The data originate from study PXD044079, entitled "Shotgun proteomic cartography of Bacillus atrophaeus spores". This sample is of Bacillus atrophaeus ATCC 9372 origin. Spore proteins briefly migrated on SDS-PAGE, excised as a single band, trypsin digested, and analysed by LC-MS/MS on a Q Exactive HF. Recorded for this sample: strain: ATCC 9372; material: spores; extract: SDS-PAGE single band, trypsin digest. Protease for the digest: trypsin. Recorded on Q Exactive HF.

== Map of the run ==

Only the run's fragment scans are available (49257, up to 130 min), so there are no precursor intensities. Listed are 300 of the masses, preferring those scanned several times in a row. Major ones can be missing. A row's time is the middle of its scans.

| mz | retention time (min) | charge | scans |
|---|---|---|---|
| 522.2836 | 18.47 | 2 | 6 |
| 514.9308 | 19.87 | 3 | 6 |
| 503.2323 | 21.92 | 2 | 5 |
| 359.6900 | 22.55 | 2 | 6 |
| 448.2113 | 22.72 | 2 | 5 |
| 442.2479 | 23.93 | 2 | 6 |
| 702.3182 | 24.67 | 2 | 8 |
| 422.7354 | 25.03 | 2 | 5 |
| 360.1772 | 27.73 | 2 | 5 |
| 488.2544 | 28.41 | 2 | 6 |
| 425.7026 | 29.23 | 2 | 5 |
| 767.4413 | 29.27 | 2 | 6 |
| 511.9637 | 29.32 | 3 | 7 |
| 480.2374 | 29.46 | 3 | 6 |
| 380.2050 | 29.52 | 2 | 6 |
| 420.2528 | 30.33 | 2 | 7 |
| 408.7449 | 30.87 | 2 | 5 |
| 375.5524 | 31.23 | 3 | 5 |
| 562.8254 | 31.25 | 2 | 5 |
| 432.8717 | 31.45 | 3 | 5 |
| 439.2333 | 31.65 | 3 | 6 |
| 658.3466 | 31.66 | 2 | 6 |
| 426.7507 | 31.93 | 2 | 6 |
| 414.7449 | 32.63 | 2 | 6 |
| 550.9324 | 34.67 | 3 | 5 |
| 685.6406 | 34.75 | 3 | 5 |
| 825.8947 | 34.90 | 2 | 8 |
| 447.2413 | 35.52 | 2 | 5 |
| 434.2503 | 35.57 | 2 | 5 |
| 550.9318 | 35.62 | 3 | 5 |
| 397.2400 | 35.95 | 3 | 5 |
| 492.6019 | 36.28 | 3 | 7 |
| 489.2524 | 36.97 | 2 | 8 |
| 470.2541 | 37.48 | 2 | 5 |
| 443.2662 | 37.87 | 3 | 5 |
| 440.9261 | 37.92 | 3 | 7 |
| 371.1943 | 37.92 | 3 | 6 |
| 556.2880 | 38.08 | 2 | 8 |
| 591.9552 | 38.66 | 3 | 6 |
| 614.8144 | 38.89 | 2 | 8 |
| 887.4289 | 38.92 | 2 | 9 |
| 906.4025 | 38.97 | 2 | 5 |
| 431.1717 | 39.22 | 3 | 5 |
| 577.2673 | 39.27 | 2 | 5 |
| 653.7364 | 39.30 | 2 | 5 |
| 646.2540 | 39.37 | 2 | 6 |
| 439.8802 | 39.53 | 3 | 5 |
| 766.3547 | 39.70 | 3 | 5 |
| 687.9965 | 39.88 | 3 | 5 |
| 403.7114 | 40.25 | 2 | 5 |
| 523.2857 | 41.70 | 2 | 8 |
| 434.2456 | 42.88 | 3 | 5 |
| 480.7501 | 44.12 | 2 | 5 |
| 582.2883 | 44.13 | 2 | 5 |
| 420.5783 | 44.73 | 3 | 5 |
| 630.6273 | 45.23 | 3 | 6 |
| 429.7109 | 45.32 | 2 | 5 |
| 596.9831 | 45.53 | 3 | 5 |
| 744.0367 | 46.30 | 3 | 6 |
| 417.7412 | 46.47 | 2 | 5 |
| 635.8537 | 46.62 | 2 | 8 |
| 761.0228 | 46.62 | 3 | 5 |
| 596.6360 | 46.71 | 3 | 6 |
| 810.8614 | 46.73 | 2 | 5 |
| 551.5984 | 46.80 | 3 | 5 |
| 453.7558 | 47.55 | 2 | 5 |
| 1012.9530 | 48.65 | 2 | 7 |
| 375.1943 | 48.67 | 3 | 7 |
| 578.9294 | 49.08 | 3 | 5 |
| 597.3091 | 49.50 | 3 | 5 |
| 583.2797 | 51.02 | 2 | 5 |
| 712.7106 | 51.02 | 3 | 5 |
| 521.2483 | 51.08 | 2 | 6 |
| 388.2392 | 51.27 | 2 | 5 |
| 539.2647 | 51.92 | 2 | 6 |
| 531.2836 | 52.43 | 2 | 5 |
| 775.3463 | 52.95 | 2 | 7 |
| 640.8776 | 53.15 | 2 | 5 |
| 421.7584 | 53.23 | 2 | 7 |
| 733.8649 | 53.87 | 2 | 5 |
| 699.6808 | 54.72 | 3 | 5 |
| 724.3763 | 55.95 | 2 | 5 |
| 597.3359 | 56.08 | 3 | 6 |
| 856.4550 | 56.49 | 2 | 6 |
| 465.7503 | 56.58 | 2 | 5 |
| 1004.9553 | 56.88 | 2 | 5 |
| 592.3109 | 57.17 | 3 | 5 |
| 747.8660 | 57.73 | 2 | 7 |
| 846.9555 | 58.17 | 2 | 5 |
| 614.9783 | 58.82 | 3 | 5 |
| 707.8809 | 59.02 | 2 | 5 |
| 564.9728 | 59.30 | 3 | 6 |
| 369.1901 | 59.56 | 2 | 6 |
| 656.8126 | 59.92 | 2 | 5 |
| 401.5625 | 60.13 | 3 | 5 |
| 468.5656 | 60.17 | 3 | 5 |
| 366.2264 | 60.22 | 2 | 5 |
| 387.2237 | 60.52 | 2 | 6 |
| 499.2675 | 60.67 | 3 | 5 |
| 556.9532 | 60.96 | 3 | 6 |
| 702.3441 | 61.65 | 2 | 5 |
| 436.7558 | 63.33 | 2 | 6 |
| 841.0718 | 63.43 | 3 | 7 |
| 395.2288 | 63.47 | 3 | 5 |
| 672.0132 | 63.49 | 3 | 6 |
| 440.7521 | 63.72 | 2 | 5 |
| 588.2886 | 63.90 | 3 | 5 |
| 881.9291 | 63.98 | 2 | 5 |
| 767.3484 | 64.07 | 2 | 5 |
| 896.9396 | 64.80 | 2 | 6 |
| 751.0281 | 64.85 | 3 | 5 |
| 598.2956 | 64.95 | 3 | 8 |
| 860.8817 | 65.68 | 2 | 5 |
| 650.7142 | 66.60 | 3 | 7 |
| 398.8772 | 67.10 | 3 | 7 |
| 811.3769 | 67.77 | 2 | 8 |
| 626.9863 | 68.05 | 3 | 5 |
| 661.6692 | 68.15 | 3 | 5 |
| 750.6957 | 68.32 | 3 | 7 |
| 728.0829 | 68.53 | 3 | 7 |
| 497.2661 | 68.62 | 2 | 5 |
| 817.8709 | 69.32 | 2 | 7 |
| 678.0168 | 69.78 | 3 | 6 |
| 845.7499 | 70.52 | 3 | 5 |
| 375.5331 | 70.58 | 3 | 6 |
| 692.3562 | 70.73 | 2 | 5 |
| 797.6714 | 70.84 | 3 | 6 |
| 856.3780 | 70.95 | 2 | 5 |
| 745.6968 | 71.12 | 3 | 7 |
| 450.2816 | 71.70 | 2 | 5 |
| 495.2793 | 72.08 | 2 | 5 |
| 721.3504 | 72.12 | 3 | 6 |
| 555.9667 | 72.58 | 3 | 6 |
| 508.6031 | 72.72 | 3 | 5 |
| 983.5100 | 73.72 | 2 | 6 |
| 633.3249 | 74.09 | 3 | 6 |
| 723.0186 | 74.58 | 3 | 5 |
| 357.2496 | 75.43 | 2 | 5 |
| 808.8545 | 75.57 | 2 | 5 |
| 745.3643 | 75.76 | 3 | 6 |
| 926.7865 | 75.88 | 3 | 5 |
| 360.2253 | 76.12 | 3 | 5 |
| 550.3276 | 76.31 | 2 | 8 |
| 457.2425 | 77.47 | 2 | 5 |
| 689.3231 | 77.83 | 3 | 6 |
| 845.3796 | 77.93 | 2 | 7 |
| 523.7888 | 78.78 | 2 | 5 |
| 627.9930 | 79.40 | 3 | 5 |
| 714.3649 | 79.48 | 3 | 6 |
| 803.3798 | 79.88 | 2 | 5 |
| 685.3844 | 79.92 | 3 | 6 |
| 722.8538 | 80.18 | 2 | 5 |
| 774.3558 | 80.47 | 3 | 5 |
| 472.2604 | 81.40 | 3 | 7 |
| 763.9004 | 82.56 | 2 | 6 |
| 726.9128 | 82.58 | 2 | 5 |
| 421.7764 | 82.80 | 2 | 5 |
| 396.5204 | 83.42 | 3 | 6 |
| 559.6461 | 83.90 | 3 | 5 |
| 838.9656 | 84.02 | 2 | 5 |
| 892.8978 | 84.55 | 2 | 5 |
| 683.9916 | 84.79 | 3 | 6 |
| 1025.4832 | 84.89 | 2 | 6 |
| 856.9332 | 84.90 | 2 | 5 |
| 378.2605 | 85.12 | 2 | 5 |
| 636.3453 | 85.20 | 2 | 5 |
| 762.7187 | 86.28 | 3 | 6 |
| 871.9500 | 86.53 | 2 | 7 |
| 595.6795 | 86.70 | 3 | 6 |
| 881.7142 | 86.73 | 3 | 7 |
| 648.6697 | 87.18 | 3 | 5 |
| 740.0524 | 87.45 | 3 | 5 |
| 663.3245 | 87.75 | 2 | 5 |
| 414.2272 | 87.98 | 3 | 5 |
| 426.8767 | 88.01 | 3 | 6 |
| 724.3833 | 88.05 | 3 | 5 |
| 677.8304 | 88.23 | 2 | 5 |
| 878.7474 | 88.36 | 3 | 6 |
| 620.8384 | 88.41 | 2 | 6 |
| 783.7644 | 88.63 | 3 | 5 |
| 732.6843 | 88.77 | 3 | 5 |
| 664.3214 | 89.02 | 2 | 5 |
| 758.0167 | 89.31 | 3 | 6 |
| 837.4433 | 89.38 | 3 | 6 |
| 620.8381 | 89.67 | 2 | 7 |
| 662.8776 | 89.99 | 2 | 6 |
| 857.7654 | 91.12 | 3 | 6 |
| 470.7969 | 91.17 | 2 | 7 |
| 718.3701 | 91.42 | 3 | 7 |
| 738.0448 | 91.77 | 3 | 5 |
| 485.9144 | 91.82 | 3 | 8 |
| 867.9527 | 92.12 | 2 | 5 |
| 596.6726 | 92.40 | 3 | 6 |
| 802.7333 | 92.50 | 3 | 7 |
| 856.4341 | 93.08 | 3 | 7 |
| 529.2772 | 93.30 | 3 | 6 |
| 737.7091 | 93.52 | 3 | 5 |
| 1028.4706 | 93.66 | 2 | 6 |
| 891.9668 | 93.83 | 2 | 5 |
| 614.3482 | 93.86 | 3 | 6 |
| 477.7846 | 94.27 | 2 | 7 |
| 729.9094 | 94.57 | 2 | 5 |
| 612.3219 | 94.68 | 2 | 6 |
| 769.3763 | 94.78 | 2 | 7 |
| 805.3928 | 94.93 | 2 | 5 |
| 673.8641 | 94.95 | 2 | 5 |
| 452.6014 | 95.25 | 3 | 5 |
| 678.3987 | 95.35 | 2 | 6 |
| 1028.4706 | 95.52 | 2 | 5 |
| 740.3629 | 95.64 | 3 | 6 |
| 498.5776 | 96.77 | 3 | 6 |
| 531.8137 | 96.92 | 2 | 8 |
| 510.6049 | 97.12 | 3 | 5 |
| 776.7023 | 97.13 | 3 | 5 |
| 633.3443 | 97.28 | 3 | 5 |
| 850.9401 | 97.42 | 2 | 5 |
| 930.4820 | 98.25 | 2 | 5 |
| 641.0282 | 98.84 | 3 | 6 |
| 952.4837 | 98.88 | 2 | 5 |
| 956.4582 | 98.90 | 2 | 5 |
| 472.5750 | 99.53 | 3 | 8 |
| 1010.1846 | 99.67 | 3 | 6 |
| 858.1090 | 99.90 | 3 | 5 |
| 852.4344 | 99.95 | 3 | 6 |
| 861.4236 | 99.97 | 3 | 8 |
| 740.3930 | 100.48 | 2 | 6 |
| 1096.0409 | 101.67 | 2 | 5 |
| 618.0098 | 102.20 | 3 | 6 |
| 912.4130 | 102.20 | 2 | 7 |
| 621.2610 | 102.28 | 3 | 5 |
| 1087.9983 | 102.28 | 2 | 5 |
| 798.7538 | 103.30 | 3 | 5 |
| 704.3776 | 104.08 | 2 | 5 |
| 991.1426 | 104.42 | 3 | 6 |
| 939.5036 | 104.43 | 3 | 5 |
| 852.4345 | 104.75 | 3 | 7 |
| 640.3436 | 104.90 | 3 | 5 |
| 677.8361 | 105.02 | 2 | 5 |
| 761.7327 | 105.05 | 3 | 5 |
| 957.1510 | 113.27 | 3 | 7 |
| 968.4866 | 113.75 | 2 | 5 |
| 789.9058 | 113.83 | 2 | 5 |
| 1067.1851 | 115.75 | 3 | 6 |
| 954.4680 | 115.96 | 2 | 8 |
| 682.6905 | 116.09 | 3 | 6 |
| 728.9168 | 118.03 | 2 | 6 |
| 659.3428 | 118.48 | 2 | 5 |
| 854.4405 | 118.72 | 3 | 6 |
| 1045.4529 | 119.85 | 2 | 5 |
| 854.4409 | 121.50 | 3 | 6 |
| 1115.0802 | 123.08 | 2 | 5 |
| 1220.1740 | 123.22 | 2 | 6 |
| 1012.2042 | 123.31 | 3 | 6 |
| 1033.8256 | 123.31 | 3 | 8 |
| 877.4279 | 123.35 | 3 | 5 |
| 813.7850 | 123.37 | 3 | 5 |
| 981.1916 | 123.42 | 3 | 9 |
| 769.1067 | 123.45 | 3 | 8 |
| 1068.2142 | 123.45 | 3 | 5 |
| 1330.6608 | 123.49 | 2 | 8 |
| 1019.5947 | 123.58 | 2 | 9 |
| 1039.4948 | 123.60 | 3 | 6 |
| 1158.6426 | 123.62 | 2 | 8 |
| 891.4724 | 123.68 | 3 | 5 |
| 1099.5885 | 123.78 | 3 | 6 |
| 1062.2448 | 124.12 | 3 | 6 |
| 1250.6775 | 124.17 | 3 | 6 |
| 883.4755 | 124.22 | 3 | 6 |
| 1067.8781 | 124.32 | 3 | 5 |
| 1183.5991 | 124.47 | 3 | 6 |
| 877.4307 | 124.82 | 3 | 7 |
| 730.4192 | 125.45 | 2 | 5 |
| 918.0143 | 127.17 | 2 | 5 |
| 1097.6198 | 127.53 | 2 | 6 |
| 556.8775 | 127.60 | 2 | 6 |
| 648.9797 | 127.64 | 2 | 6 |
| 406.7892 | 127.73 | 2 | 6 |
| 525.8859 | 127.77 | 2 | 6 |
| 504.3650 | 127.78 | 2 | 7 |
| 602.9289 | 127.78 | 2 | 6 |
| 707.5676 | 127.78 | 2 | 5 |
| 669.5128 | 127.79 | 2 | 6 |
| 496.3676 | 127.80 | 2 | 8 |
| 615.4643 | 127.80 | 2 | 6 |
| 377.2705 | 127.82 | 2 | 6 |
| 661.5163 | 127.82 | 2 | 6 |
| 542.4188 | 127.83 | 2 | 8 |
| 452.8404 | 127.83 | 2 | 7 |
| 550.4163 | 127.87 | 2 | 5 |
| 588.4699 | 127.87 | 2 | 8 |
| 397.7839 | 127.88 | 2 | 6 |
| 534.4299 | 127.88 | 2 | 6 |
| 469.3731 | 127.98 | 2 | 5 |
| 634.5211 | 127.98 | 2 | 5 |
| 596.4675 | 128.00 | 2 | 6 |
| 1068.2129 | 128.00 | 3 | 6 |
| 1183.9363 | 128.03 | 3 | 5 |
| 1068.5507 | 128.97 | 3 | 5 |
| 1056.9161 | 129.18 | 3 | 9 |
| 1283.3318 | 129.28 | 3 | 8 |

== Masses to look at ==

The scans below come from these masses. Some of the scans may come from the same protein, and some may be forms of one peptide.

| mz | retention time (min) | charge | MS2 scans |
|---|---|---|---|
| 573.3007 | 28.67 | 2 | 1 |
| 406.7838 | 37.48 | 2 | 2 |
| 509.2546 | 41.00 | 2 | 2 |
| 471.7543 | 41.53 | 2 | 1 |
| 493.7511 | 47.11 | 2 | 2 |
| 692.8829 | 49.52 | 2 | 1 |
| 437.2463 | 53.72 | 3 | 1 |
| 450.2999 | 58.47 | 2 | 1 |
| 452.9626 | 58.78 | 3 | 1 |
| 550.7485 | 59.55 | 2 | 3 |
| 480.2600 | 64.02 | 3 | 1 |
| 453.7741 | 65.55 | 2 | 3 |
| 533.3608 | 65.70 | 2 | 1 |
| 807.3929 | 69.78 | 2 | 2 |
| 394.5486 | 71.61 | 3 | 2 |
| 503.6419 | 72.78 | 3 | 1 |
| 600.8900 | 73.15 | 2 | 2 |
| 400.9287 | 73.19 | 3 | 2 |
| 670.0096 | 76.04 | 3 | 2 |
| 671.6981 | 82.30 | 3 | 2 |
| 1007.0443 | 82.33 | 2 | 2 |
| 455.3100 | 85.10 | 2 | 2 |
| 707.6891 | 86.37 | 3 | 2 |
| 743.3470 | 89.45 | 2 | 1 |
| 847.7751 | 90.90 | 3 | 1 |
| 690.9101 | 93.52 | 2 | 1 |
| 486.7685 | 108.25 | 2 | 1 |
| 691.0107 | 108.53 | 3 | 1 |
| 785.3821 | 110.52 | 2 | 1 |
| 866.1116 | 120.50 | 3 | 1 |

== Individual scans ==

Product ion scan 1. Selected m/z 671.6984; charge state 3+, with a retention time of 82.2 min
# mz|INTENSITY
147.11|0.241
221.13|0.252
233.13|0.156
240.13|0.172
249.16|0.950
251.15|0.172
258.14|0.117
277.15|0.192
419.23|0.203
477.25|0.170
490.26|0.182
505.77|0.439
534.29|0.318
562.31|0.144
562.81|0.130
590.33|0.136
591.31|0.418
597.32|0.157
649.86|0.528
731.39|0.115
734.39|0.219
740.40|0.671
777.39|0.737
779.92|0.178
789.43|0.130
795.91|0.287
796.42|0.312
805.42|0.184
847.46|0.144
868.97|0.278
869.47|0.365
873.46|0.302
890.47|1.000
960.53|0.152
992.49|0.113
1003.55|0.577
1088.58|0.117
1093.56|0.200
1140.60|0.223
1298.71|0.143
Fragment matches: 147.11: y1; 419.23: y4; 490.26: y5; 591.31: y6; 777.39: y7; 890.47: y8; 1003.55: y9; 1140.60: y10; 740.40: y13++; 868.97: y15++; 277.15: b2; 534.29: b4; 873.46: b7; 505.77: b8++; 562.31: b9++; 258.14: y2-NH3; 731.39: y13-H2O++; 795.91: y14-H2O++; 796.42: y14-NH3++; 789.43: b13-NH3++; 249.16: a2; 251.15: IH internal; 477.25: PEIH internal; 590.33: PEIHI internal; 869.47: y15++ 13C
Leading candidate: YLKEPEIHIIWTASGQK, confident

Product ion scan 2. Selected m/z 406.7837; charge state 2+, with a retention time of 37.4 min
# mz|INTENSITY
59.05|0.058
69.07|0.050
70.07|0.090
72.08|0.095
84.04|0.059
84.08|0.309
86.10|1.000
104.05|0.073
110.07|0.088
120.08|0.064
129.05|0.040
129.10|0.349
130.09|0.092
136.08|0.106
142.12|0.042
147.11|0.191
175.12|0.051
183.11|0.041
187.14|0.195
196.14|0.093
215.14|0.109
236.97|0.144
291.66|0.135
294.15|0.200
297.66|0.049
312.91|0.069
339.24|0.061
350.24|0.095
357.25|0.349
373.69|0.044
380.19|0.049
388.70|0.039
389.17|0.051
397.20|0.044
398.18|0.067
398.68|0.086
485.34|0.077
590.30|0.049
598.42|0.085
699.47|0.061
Fragment matches: 147.11: y1; 357.25: y3; 485.34: y4; 598.42: y5; 699.47: y6; 350.24: y6++; 215.14: b2; 129.10: y1-H2O; 130.09: y1-NH3; 339.24: y3-H2O; 187.14: a2; 70.07: Imm-P; 84.08: Imm-K-NH3; 86.10: Imm-L/I
Leading candidate: ITIKPLK, confident

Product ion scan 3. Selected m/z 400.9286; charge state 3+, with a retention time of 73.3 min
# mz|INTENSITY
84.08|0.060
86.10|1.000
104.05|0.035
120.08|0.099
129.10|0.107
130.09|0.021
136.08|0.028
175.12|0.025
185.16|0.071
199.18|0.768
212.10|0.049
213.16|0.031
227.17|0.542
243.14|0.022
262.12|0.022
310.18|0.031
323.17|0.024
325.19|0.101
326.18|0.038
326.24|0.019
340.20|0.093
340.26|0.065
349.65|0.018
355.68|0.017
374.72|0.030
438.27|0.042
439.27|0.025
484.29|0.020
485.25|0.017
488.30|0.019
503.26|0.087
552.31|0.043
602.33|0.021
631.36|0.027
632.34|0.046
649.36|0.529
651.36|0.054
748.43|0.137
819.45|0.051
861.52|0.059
Fragment matches: 310.18: y2; 438.27: y3; 552.31: y4; 649.36: y5; 325.19: y5++; 748.43: y6; 374.72: y6++; 861.52: y7; 227.17: b2; 340.26: b3; 129.10: y1-H2O; 130.09: y1-NH3; 632.34: y5-NH3; 199.18: a2; 185.16: LV-CO internal; 212.10: PN internal; 213.16: LV internal; 243.14: NK internal; 326.24: LLV internal; 340.20: PNK internal; 503.26: PNKY internal; 84.08: Imm-K-NH3; 86.10: Imm-L/I; 136.08: Imm-Y
Leading candidate: LILLVPNKYK, confident

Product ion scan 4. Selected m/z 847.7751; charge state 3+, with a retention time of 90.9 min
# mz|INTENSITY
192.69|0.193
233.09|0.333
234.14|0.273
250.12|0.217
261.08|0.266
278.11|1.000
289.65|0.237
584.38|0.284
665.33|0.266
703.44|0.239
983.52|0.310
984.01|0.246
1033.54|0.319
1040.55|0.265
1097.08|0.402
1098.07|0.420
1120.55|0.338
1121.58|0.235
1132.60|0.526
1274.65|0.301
Fragment matches: 234.14: y2; 703.44: y6; 1033.54: y9; 983.52: y17++; 1097.08: y19++; 1132.60: y20++; 278.11: b2; 1274.65: b11; 984.01: b17++; 1098.07: b19++; 261.08: b2-NH3; 250.12: a2
Leading candidate: YNANIFRPAINFSTNDKVEISK, fairly confident

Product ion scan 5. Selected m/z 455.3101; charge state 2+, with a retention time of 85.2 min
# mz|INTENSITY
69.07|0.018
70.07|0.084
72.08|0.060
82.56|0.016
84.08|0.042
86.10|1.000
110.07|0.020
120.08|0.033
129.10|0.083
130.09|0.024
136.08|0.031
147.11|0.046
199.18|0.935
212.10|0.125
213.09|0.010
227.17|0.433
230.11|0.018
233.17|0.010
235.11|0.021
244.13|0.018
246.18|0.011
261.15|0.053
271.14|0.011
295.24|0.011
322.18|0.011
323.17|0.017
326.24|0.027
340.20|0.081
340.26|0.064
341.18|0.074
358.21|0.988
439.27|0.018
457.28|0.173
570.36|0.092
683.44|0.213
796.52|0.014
Against scan 3, this peptide measures about 291.16 Da lighter. Recurring here: scan 3's b2 and b3. Shifted by that mass: scan 3's y3 to 147.11 (y1 here), y4 to 261.15 (y2 here), y5 to 358.21 (y3 here), y6 to 457.28 (y4 here), y7 to 570.36 (y5 here).
Fragment matches: 147.11: y1; 261.15: y2; 358.21: y3; 457.28: y4; 570.36: y5; 683.44: y6; 796.52: y7; 227.17: b2; 340.26: b3; 129.10: y1-H2O; 130.09: y1-NH3; 244.13: y2-NH3; 340.20: y3-H2O; 341.18: y3-NH3; 439.27: y4-H2O; 199.18: a2; 212.10: PN internal; 326.24: LLV internal; 70.07: Imm-P; 72.08: Imm-V; 84.08: Imm-K-NH3; 86.10: Imm-L/I
Leading candidate: LILLVPNK, confident

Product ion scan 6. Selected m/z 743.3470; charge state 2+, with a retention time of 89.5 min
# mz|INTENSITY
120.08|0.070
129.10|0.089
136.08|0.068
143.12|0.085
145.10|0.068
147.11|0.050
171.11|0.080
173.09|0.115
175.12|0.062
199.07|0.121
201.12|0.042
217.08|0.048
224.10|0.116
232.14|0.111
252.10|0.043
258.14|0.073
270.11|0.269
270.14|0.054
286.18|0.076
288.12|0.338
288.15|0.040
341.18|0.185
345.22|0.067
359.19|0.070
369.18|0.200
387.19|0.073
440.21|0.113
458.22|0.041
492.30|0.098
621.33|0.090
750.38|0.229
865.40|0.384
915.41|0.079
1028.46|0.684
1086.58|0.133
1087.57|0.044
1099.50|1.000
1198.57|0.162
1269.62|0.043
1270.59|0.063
Fragment matches: 175.12: y1; 232.14: y2; 345.22: y3; 492.30: y4; 621.33: y5; 750.38: y6; 865.40: y7; 1028.46: y8; 1099.50: y9; 1198.57: y10; 1269.62: y11; 217.08: b2; 288.12: b3; 387.19: b4; 458.22: b5; 199.07: b2-H2O; 270.11: b3-H2O; 369.18: b4-H2O; 440.21: b5-H2O; 359.19: a4; 143.12: AV-CO internal; 171.11: AV internal; 258.14: SAV internal; 120.08: Imm-F; 136.08: Imm-Y
Leading candidate: ESAVAYDEEFLGR, confident

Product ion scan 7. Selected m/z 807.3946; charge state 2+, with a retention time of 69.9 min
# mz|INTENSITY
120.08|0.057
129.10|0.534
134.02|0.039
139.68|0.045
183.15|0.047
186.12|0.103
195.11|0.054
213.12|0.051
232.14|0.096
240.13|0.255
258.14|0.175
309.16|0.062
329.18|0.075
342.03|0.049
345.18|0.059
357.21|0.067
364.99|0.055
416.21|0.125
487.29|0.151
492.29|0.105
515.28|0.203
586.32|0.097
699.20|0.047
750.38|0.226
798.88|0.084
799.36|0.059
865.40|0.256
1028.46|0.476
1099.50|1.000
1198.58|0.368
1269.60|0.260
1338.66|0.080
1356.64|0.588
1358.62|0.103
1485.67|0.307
Compared with scan 6, this peptide measures about 128.10 Da heavier. Shared peaks include that scan's y2, y4, y6, y7, y8, y9, y10 and y11. Moved by the same mass: scan 6's b2 to 345.18 (b3 here), b3 to 416.21 (b4 here), b4 to 515.28 (b5 here), b5 to 586.32 (b6 here).
Fragment matches: 232.14: y2; 492.29: y4; 750.38: y6; 865.40: y7; 1028.46: y8; 1099.50: y9; 1198.58: y10; 1269.60: y11; 1356.64: y12; 1485.67: y13; 258.14: b2; 345.18: b3; 416.21: b4; 515.28: b5; 586.32: b6; 240.13: b2-H2O; 487.29: a5; 798.88: p-NH3++; 120.08: Imm-F
Leading candidate: KESAVAYDEEFLGR, confident

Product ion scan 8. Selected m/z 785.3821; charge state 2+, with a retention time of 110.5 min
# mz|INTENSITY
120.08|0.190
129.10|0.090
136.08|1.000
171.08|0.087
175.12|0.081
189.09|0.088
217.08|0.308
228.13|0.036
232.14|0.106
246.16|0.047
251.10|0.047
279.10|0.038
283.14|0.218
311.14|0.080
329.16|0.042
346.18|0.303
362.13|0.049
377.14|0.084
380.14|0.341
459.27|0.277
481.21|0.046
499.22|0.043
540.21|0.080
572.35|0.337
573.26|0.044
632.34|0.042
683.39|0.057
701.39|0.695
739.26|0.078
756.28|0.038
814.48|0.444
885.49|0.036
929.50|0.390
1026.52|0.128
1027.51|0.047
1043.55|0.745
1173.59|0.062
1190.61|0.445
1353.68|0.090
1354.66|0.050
Fragment matches: 175.12: y1; 232.14: y2; 346.18: y3; 459.27: y4; 572.35: y5; 701.39: y6; 814.48: y7; 929.50: y8; 1043.55: y9; 1190.61: y10; 1353.68: y11; 217.08: b2; 380.14: b3; 756.28: b6; 329.16: y3-NH3; 683.39: y6-H2O; 1026.52: y9-NH3; 1173.59: y10-NH3; 362.13: b3-H2O; 739.26: b6-NH3; 189.09: a2; 228.13: LN internal; 251.10: DY-CO internal; 279.10: DY internal; 283.14: YF-CO internal; 311.14: YF internal; 377.14: FND internal; 540.21: DYFN internal; 120.08: Imm-F; 136.08: Imm-Y
Leading candidate: TDYFNDIELLNGR, confident

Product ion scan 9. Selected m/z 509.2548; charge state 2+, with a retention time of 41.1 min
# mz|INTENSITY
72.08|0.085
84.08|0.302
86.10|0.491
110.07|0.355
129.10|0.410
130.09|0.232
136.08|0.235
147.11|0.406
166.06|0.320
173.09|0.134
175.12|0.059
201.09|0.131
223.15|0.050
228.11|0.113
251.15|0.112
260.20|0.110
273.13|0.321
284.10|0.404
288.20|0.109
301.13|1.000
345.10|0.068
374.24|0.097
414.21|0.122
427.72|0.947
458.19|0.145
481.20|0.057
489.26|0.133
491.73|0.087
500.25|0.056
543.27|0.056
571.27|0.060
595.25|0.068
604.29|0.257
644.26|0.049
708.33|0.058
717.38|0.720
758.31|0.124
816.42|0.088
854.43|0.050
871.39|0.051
Fragment matches: 147.11: y1; 260.20: y2; 374.24: y3; 489.26: y4; 604.29: y5; 717.38: y6; 427.72: y7++; 301.13: b2; 414.21: b3; 758.31: b6; 871.39: b7; 129.10: y1-H2O; 130.09: y1-NH3; 273.13: a2; 500.25: p-H2O++; 223.15: HL-CO internal; 251.15: HL internal; 345.10: DDN internal; 458.19: LDDN internal; 481.20: HLDD internal; 84.08: Imm-K-NH3; 86.10: Imm-L/I; 110.07: Imm-H; 136.08: Imm-Y
Leading candidate: YHLDDNLK, confident

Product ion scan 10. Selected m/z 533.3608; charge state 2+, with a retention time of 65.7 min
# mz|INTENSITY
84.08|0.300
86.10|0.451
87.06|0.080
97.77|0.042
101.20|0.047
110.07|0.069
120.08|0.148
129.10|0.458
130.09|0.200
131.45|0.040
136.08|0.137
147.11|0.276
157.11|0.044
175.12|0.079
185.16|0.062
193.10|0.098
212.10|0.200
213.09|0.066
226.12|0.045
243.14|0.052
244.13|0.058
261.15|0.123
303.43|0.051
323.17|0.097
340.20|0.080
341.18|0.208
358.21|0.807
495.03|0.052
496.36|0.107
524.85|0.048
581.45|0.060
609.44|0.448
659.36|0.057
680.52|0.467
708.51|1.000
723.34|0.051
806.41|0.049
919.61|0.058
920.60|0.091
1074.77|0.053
Against scan 5, this peptide measures about 156.10 Da heavier. Shared peaks include that scan's y1, y2 and y3. Moved by the same mass: that scan's b3 to 496.36 (b4 here).
Fragment matches: 147.11: y1; 261.15: y2; 358.21: y3; 496.36: b4; 609.44: b5; 708.51: b6; 919.61: b8; 129.10: y1-H2O; 130.09: y1-NH3; 244.13: y2-NH3; 340.20: y3-H2O; 341.18: y3-NH3; 581.45: a5; 680.52: a6; 524.85: p-NH3++; 212.10: PN internal; 84.08: Imm-K-NH3; 86.10: Imm-L/I; 87.06: Imm-N
Leading candidate: RLILLVPNK, confident

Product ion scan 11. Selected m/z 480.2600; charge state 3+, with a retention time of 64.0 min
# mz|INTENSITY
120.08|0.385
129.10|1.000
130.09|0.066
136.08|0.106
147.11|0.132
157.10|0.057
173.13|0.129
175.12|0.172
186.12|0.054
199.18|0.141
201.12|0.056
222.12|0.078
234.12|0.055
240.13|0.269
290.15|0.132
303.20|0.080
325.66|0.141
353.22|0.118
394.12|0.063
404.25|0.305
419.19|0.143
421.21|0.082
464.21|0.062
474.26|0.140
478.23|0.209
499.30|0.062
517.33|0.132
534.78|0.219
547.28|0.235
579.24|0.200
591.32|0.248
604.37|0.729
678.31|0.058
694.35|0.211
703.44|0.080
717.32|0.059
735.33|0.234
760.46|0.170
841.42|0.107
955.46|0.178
Fragment matches: 175.12: y1; 290.15: y2; 419.19: y3; 547.28: y4; 694.35: y5; 841.42: y6; 421.21: y6++; 955.46: y7; 478.23: y7++; 534.78: y8++; 591.32: y9++; 240.13: b2-H2O; 353.22: b3-H2O; 474.26: p-H2O+++; 120.08: Imm-F
Leading candidate: EKIINFFKEDR, confident
Apparently also in the isolation window: GKYDDVGVSITGVK/3 at m/z 479.93, with 147.11: y1; 186.12: b2; 303.20: y3; 404.25: y4; 464.21: b4; 517.33: y5; 579.24: b5; 604.37: y6; 678.31: b6; 703.44: y7; 735.33: b7; 760.46: y8

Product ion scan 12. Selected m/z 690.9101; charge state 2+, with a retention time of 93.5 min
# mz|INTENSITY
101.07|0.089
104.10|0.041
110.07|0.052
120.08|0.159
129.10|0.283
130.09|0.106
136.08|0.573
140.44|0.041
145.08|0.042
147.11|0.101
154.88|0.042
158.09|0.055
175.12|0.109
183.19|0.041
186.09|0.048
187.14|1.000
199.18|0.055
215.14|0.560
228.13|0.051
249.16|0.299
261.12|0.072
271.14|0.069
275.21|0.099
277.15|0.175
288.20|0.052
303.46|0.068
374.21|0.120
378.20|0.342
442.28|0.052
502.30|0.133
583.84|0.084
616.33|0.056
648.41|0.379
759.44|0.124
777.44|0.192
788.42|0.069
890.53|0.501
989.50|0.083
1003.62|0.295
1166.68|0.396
Fragment matches: 147.11: y1; 275.21: y2; 648.41: y5; 777.44: y6; 890.53: y7; 1003.62: y8; 502.30: y8++; 1166.68: y9; 583.84: y9++; 215.14: b2; 378.20: b3; 129.10: y1-H2O; 130.09: y1-NH3; 759.44: y6-H2O; 187.14: a2; 249.16: LY-CO internal; 261.12: PY internal; 277.15: LY internal; 374.21: PYL internal; 136.08: Imm-Y
Leading candidate: TLYILEPYLKK, confident

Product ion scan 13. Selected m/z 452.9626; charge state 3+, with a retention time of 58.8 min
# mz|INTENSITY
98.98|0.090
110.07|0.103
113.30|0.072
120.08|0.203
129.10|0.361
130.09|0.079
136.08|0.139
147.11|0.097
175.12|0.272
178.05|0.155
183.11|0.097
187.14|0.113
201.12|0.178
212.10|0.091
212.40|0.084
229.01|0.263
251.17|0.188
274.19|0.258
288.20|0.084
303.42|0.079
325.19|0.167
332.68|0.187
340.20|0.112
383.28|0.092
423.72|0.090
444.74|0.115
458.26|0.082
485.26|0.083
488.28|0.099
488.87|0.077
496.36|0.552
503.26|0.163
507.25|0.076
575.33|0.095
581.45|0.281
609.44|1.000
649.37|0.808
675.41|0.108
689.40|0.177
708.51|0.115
Compared with scan 3, this peptide measures about 156.10 Da heavier. Shared peaks include that scan's y5 and y5++. Moved by the same mass: scan 3's b2 to 383.28 (b3 here), b3 to 496.36 (b4 here).
Fragment matches: 147.11: y1; 649.37: y5; 325.19: y5++; 383.28: b3; 496.36: b4; 609.44: b5; 708.51: b6; 129.10: y1-H2O; 130.09: y1-NH3; 581.45: a5; 212.10: PN internal; 340.20: PNK internal; 503.26: PNKY internal; 136.08: Imm-Y
Leading candidate: RLILLVPNKYK, confident

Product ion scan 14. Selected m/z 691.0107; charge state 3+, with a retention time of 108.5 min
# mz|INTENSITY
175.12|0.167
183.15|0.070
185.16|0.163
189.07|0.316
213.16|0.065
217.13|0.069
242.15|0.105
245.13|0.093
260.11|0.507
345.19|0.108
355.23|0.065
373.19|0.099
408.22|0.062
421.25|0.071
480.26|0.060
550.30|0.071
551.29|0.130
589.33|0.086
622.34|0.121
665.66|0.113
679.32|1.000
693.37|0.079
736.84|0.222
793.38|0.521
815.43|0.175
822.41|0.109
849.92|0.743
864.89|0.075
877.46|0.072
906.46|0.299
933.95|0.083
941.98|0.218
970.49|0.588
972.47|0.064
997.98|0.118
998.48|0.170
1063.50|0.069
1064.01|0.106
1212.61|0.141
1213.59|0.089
Fragment matches: 175.12: y1; 421.25: y3; 550.30: y4; 679.32: y10++; 736.84: y11++; 793.38: y12++; 849.92: y13++; 906.46: y14++; 941.98: y15++; 970.49: y16++; 189.07: b2; 260.11: b3; 373.19: b4; 815.43: b8; 345.19: a4; 242.15: GAL internal; 355.23: GALL internal
Leading candidate: MGALLIDTREYEEEFVR, confident

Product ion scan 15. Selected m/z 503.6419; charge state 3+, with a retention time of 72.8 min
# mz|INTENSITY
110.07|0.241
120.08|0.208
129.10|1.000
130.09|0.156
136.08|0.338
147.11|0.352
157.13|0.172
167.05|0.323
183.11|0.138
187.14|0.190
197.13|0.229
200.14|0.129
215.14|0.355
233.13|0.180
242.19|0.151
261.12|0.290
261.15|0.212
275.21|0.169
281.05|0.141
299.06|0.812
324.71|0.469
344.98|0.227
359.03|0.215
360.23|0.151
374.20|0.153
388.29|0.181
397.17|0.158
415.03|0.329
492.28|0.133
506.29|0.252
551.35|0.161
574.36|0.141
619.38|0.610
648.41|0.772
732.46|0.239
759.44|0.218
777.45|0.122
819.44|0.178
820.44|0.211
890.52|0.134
Against scan 12, this peptide measures about 128.10 Da heavier. Recurring here: that scan's y1, y2, y5, y6 and y7. Moved by the same mass: scan 12's b3 to 506.29 (b4 here).
Fragment matches: 147.11: y1; 275.21: y2; 388.29: y3; 551.35: y4; 648.41: y5; 324.71: y5++; 777.45: y6; 890.52: y7; 506.29: b4; 619.38: b5; 732.46: b6; 129.10: y1-H2O; 130.09: y1-NH3; 759.44: y6-H2O; 374.20: PYL internal; 136.08: Imm-Y
Leading candidate: KTLYILEPYLKK, confident

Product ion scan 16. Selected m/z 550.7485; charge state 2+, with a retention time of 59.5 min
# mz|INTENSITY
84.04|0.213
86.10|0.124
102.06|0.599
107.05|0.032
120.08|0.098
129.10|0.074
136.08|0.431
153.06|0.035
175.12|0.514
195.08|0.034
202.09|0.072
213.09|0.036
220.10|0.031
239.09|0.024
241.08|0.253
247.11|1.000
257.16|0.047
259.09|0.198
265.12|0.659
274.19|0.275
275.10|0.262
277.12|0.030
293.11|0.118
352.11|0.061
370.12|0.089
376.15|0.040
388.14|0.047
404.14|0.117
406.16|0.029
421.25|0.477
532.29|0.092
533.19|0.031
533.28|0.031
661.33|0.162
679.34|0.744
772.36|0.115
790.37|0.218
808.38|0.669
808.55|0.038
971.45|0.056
Fragment matches: 175.12: y1; 274.19: y2; 421.25: y3; 679.34: y5; 808.38: y6; 971.45: y7; 293.11: b2; 257.16: y2-NH3; 532.29: y4-H2O; 661.33: y5-H2O; 790.37: y6-H2O; 275.10: b2-H2O; 404.14: b3-H2O; 533.19: b4-H2O; 102.06: a1; 265.12: a2; 241.08: EE-H2O internal; 259.09: EE internal; 277.12: EF internal; 406.16: EEF internal; 84.04: Imm-E-H2O; 120.08: Imm-F; 136.08: Imm-Y
Leading candidate: EYEEEFVR, confident

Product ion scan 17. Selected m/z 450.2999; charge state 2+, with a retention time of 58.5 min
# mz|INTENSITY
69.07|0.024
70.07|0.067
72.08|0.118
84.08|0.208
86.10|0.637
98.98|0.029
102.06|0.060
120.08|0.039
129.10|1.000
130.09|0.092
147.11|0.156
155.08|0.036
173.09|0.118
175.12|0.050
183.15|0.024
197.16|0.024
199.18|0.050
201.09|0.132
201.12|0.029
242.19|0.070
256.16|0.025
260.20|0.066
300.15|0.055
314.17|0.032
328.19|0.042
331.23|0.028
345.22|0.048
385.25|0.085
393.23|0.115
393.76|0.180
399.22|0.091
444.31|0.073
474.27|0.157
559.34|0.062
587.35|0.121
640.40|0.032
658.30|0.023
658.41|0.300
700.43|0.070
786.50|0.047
Fragment matches: 147.11: y1; 260.20: y2; 331.23: y3; 444.31: y4; 559.34: y5; 658.41: y6; 786.50: y7; 393.76: y7++; 242.19: b2; 640.40: b6; 129.10: y1-H2O; 130.09: y1-NH3; 385.25: y7-NH3++; 300.15: DLA internal; 328.19: VDL internal; 399.22: VDLA internal; 72.08: Imm-V; 84.08: Imm-K-NH3; 86.10: Imm-L/I
Leading candidate: IKVDLAIK, confident

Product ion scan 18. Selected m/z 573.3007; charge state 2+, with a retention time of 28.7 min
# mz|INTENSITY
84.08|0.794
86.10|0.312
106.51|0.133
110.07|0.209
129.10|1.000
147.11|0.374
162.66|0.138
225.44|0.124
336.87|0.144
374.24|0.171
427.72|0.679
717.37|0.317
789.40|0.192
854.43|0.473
Against scan 9, this peptide measures about 128.09 Da heavier. Shared peaks include scan 9's y1, y3, y6 and y7++.
Fragment matches: 147.11: y1; 374.24: y3; 717.37: y6; 854.43: y7; 427.72: y7++; 129.10: y1-H2O; 84.08: Imm-K-NH3; 86.10: Imm-L/I; 110.07: Imm-H
Leading candidate: KYHLDDNLK, confident

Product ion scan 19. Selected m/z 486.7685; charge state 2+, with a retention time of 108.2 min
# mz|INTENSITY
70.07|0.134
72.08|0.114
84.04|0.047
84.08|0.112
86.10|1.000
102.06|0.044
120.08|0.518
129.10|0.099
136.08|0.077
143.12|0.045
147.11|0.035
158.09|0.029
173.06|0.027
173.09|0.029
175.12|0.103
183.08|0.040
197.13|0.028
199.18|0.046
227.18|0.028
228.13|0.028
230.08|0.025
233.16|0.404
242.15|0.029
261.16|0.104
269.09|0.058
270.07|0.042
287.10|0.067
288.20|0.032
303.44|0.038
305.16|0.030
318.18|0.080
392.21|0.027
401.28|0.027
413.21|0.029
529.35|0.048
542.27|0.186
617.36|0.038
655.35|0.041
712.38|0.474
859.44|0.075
Fragment matches: 175.12: y1; 542.27: y4; 655.35: y5; 712.38: y6; 859.44: y7; 261.16: b2; 318.18: b3; 158.09: y1-NH3; 305.16: y2-NH3; 233.16: a2; 228.13: GIG internal; 86.10: Imm-L/I; 120.08: Imm-F; 136.08: Imm-Y
Leading candidate: LFGIGYFR, confident

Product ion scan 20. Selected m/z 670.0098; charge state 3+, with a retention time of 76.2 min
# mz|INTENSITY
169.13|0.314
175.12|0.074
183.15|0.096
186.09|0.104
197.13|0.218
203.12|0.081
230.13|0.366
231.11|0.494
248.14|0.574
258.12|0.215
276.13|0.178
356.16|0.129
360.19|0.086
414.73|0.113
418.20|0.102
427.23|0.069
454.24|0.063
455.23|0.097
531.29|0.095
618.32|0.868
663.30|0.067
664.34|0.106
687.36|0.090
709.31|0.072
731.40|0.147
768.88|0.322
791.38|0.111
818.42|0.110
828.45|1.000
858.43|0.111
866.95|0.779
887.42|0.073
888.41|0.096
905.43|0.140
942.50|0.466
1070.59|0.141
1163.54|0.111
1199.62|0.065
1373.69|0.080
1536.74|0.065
Fragment matches: 175.12: y1; 418.20: y3; 531.29: y4; 618.32: y5; 731.40: y6; 828.45: y7; 414.73: y7++; 942.50: y8; 1070.59: y9; 1199.62: y10; 1373.69: y12; 687.36: y12++; 768.88: y13++; 818.42: y14++; 866.95: y15++; 276.13: b2; 858.43: y15-NH3++; 258.12: b2-H2O; 356.16: b3-NH3; 454.24: b4-H2O; 455.23: b4-NH3; 1163.54: b10-NH3; 248.14: a2; 664.34: p-NH3+++; 169.13: PV-CO internal; 197.13: PV internal; 360.19: PVY internal; 663.30: PVYSSE internal
Leading candidate: QFPVYSSEKNPISINER, confident

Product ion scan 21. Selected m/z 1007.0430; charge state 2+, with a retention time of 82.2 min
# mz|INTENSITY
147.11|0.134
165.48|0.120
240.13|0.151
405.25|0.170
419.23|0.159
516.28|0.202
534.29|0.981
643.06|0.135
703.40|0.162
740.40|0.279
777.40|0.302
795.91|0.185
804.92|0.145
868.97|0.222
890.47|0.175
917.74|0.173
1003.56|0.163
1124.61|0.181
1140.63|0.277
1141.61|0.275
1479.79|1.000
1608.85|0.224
Same neutral mass as scan 1, in a different charge state and at about the same time. Shared peaks include scan 1's b4, y1, y4, y7, y8, y9, y13++ and y15++.
Fragment matches: 147.11: y1; 419.23: y4; 777.40: y7; 890.47: y8; 1003.56: y9; 1479.79: y13; 740.40: y13++; 1608.85: y14; 804.92: y14++; 868.97: y15++; 405.25: b3; 534.29: b4; 795.91: y14-H2O++; 516.28: b4-H2O
Leading candidate: YLKEPEIHIIWTASGQK, confident

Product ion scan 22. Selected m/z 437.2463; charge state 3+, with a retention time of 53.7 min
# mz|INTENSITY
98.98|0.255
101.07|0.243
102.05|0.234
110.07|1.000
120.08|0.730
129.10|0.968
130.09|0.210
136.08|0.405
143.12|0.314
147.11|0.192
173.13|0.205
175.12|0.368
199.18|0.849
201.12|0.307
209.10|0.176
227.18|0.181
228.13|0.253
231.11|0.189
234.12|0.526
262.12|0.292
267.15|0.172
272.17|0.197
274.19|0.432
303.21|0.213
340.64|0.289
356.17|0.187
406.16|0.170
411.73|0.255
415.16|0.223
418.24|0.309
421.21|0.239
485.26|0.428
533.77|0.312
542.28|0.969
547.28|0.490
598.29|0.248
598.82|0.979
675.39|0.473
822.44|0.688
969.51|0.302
Fragment matches: 147.11: y1; 303.21: y2; 418.24: y3; 547.28: y4; 822.44: y6; 411.73: y6++; 969.51: y7; 485.26: y7++; 542.28: y8++; 598.82: y9++; 227.18: b2; 129.10: y1-H2O; 130.09: y1-NH3; 533.77: y8-NH3++; 199.18: a2; 228.13: IN internal; 234.12: NF-CO internal; 262.12: NF internal; 102.05: Imm-E; 120.08: Imm-F
Leading candidate: IINFFKEDRK, confident

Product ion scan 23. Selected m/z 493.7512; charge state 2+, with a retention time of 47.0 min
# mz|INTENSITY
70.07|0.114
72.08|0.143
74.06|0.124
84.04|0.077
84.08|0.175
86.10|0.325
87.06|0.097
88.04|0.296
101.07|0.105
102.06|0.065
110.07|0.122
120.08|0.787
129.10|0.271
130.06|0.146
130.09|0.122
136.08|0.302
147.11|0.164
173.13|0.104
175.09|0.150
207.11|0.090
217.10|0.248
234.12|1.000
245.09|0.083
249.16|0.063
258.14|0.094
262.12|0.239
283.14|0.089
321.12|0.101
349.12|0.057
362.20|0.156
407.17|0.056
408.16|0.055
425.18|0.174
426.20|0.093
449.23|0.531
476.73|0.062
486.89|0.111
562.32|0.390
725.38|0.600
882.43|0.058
Fragment matches: 147.11: y1; 362.20: y3; 449.23: y4; 562.32: y5; 725.38: y6; 262.12: b2; 425.18: b3; 129.10: y1-H2O; 130.09: y1-NH3; 258.14: y2-NH3; 245.09: b2-NH3; 407.17: b3-H2O; 408.16: b3-NH3; 87.06: a1; 234.12: a2; 84.04: Imm-Q-NH3; 84.08: Imm-K-NH3; 86.10: Imm-L/I; 101.07: Imm-Q; 120.08: Imm-F; 136.08: Imm-Y
Leading candidate: NFYISSQK, confident

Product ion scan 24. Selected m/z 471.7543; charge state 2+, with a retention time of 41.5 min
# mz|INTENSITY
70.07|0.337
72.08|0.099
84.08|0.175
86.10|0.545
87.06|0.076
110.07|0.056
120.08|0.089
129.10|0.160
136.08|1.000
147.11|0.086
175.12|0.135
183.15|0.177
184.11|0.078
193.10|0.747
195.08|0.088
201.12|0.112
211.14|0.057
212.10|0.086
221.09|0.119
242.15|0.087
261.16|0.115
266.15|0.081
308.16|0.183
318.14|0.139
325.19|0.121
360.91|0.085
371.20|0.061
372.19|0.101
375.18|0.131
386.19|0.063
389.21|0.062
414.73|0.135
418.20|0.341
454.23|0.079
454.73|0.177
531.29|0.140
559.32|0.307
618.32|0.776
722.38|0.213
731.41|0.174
Compared with scan 20, this peptide measures about 1065.51 Da lighter. The peaks in common include that scan's y1, y3, y4, y5, y6 and y7++.
Fragment matches: 175.12: y1; 418.20: y3; 531.29: y4; 266.15: y4++; 618.32: y5; 731.41: y6; 414.73: y7++; 212.10: b2; 325.19: b3; 195.08: b2-NH3; 308.16: b3-NH3; 87.06: a1; 184.11: a2; 183.15: PI-CO internal; 201.12: IS internal; 211.14: PI internal; 70.07: Imm-P; 86.10: Imm-L/I
Leading candidate: NPISINER, confident

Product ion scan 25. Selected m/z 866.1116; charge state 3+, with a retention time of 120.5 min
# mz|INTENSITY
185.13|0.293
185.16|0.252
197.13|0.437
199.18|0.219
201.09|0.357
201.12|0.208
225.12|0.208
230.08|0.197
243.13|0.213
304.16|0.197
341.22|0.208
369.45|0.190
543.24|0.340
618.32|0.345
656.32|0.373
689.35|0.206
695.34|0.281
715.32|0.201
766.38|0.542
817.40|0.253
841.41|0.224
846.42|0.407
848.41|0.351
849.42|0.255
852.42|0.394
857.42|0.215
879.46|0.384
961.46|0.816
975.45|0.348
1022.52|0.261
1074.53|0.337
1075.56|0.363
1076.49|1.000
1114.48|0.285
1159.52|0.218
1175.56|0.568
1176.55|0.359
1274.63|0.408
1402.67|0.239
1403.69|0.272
Fragment matches: 618.32: y6; 975.45: y9; 1076.49: y10; 1175.56: y11; 1274.63: y12; 1402.67: y13; 201.09: b2; 543.24: b5; 656.32: b6; 715.32: y7-NH3; 852.42: b8-H2O; 341.22: NLI internal
Leading candidate: AEDNLIVDPIIQVVTENNSLAGDR at M+1, leaning; else AEDNLIVDPIIQ[+0.9840]VVTENNSLAGDR, doubtful

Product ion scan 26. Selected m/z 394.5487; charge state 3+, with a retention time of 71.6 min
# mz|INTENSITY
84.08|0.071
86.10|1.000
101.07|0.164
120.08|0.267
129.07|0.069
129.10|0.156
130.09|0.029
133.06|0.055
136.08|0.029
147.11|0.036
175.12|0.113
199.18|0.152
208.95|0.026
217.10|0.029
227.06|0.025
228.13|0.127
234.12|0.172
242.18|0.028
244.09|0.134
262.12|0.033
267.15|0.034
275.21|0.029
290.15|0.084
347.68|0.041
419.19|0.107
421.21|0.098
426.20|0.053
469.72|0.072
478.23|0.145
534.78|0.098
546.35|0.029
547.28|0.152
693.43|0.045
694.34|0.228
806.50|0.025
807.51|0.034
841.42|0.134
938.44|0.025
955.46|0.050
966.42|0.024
Compared with scan 22, this peptide measures about 128.09 Da lighter. Shifted by that mass, divided by the ion's charge: scan 22's y2 to 175.12 (y1 here), y3 to 290.15 (y2 here), y4 to 419.19 (y3 here), y6++ to 347.68 (y5++ here), y7 to 841.42 (y6 here).
Fragment matches: 175.12: y1; 290.15: y2; 419.19: y3; 547.28: y4; 347.68: y5++; 841.42: y6; 421.21: y6++; 955.46: y7; 478.23: y7++; 534.78: y8++; 938.44: y7-NH3; 469.72: y7-NH3++; 199.18: a2; 228.13: IN internal; 234.12: NF-CO internal; 262.12: NF internal; 84.08: Imm-K-NH3; 86.10: Imm-L/I; 120.08: Imm-F
Leading candidate: IINFFKEDR, confident

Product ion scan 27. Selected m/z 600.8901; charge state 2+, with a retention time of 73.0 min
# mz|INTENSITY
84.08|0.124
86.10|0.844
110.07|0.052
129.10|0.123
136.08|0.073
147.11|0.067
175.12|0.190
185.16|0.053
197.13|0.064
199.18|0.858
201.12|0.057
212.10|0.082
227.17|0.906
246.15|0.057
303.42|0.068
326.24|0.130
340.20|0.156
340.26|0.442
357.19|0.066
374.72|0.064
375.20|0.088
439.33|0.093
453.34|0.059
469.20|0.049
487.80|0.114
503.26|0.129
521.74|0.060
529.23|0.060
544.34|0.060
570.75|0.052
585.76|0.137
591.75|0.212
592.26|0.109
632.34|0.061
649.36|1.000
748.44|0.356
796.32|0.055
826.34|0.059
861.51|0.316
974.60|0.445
The same neutral mass as scan 3, in a different charge state and at about the same time. Recurring here: scan 3's b2, b3, y5, y6, y6++ and y7.
Fragment matches: 147.11: y1; 649.36: y5; 748.44: y6; 374.72: y6++; 861.51: y7; 974.60: y8; 487.80: y8++; 544.34: y9++; 227.17: b2; 340.26: b3; 453.34: b4; 129.10: y1-H2O; 632.34: y5-NH3; 199.18: a2; 197.13: VP internal; 212.10: PN internal; 326.24: LLV internal; 340.20: PNK internal; 439.33: ILLV internal; 503.26: PNKY internal; 84.08: Imm-K-NH3; 86.10: Imm-L/I; 136.08: Imm-Y
Leading candidate: LILLVPNKYK, confident

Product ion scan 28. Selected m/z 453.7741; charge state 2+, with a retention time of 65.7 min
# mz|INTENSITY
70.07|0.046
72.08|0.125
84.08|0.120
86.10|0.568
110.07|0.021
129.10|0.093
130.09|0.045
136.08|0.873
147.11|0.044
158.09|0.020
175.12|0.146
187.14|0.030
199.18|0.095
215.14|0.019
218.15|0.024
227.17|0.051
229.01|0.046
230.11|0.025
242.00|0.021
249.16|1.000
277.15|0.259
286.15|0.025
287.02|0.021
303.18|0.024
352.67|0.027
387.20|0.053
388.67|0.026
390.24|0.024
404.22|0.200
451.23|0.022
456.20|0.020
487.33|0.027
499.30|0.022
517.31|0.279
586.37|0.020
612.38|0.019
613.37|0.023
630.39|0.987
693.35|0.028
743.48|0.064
Fragment matches: 175.12: y1; 303.18: y2; 404.22: y3; 517.31: y4; 630.39: y5; 743.48: y6; 277.15: b2; 390.24: b3; 158.09: y1-NH3; 286.15: y2-NH3; 387.20: y3-NH3; 499.30: y4-H2O; 612.38: y5-H2O; 613.37: y5-NH3; 249.16: a2; 187.14: LT-CO internal; 199.18: IL-CO internal; 215.14: LT internal; 227.17: IL internal; 230.11: TQ internal; 86.10: Imm-L/I; 136.08: Imm-Y
Leading candidate: YILLTQR, confident

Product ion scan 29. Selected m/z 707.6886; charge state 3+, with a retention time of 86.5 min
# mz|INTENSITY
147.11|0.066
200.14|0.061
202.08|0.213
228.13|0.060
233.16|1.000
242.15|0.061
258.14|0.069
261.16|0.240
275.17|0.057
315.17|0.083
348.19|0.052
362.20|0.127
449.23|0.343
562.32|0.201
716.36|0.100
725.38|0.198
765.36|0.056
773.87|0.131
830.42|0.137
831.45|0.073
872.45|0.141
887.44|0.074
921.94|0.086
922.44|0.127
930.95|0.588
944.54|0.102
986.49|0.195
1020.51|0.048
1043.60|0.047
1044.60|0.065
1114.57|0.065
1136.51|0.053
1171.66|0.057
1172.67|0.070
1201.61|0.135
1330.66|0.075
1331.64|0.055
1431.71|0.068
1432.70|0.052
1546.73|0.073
Against scan 23, this peptide measures about 1134.56 Da heavier. The peaks in common include that scan's y1, y3, y4, y5 and y6.
Fragment matches: 147.11: y1; 275.17: y2; 362.20: y3; 449.23: y4; 562.32: y5; 725.38: y6; 872.45: y7; 986.49: y8; 1114.57: y9; 1201.61: y10; 1330.66: y11; 1431.71: y12; 716.36: y12++; 1546.73: y13; 773.87: y13++; 830.42: y14++; 887.44: y15++; 930.95: y16++; 261.16: b2; 348.19: b3; 258.14: y2-NH3; 765.36: y13-NH3++; 921.94: y16-H2O++; 922.44: y16-NH3++; 233.16: a2; 200.14: NL-CO internal; 202.08: SN internal; 228.13: NL internal; 315.17: LSN internal
Leading candidate: FLSNLDTESKNFYISSQK, confident

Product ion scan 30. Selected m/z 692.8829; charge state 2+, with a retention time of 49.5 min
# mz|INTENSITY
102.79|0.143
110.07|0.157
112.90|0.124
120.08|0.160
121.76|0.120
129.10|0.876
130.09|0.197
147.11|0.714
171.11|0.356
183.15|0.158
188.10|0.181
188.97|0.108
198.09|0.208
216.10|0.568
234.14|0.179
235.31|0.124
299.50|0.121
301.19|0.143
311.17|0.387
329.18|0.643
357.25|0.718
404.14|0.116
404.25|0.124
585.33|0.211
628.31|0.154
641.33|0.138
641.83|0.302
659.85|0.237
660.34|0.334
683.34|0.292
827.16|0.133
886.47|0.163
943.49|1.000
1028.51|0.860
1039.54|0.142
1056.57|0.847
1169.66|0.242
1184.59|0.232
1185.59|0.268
Fragment matches: 147.11: y1; 357.25: y3; 886.47: y8; 943.49: y9; 1056.57: y10; 1169.66: y11; 585.33: y11++; 216.10: b2; 329.18: b3; 1028.51: b10; 129.10: y1-H2O; 130.09: y1-NH3; 1039.54: y10-NH3; 198.09: b2-H2O; 311.17: b3-H2O; 188.10: a2; 301.19: a3; 171.11: LG internal
Leading candidate: NTILGNGSRDPLK, confident

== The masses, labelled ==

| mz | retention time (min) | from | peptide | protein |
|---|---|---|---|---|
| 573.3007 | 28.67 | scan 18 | KYHLDDNLK | Bacteriocin-associated integral membrane protein (A0ABM5M486) |
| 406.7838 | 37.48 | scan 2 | ITIKPLK | Bacteriocin-associated integral membrane protein (A0ABM5M486) |
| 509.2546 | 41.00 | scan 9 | YHLDDNLK | Bacteriocin-associated integral membrane protein (A0ABM5M486) |
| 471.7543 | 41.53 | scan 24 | NPISINER | Bacteriocin-associated integral membrane protein (A0ABM5M486) |
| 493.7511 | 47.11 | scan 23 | NFYISSQK | Bacteriocin-associated integral membrane protein (A0ABM5M486) |
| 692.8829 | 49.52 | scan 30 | NTILGNGSRDPLK | Bacteriocin-associated integral membrane protein (A0ABM5M486) |
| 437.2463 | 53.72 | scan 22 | IINFFKEDRK | Bacteriocin-associated integral membrane protein (A0ABM5M486) |
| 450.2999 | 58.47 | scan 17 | IKVDLAIK | Bacteriocin-associated integral membrane protein (A0ABM5M486) |
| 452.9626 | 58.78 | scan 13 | RLILLVPNKYK | Bacteriocin-associated integral membrane protein (A0ABM5M486) |
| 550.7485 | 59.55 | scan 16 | EYEEEFVR | Bacteriocin-associated integral membrane protein (A0ABM5M486) |
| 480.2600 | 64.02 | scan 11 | EKIINFFKEDR | Bacteriocin-associated integral membrane protein (A0ABM5M486) |
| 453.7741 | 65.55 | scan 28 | YILLTQR | Bacteriocin-associated integral membrane protein (A0ABM5M486) |
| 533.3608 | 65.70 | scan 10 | RLILLVPNK | Bacteriocin-associated integral membrane protein (A0ABM5M486) |
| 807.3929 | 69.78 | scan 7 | KESAVAYDEEFLGR | Bacteriocin-associated integral membrane protein (A0ABM5M486) |
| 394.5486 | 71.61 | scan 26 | IINFFKEDR | Bacteriocin-associated integral membrane protein (A0ABM5M486) |
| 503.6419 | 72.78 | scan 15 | KTLYILEPYLKK | Bacteriocin-associated integral membrane protein (A0ABM5M486) |
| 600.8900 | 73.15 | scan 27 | LILLVPNKYK | Bacteriocin-associated integral membrane protein (A0ABM5M486) |
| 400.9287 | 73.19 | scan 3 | LILLVPNKYK | Bacteriocin-associated integral membrane protein (A0ABM5M486) |
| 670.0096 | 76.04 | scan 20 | QFPVYSSEKNPISINER | Bacteriocin-associated integral membrane protein (A0ABM5M486) |
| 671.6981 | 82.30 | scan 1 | YLKEPEIHIIWTASGQK | Bacteriocin-associated integral membrane protein (A0ABM5M486) |
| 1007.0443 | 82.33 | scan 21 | YLKEPEIHIIWTASGQK | Bacteriocin-associated integral membrane protein (A0ABM5M486) |
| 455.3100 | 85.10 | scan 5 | LILLVPNK | Bacteriocin-associated integral membrane protein (A0ABM5M486) |
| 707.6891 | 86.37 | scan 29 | FLSNLDTESKNFYISSQK | Bacteriocin-associated integral membrane protein (A0ABM5M486) |
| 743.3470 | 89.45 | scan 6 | ESAVAYDEEFLGR | Bacteriocin-associated integral membrane protein (A0ABM5M486) |
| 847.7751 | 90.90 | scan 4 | YNANIFRPAINFSTNDKVEISK | Bacteriocin-associated integral membrane protein (A0ABM5M486) |
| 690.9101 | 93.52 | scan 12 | TLYILEPYLKK | Bacteriocin-associated integral membrane protein (A0ABM5M486) |
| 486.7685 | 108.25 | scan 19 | LFGIGYFR | Bacteriocin-associated integral membrane protein (A0ABM5M486) |
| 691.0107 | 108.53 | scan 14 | MGALLIDTREYEEEFVR | Bacteriocin-associated integral membrane protein (A0ABM5M486) |
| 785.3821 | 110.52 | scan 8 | TDYFNDIELLNGR | Bacteriocin-associated integral membrane protein (A0ABM5M486) |
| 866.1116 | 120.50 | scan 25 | AEDNLIVDPIIQVVTENNSLAGDR at M+1 (uncertain) | Bacteriocin-associated integral membrane protein (A0ABM5M486) |

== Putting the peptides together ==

- Scans 1, 2, 3, 4, 5, 6, 7, 8, 9, 10, 11, 12, 13, 14, 15, 16, 17, 18, 19, 20, 21, 22, 23, 24, 25, 26, 27, 28, 29 and 30: 28 peptides of Bacteriocin-associated integral membrane protein (BATR1942_20270, A0ABM5M486). These scans cover residues 68-127, 146-152, 318-325, 414-430, 450-466, 469-479, 483-507, 512-528, 539-575, 585-604 and 662-669 of its 735 residues.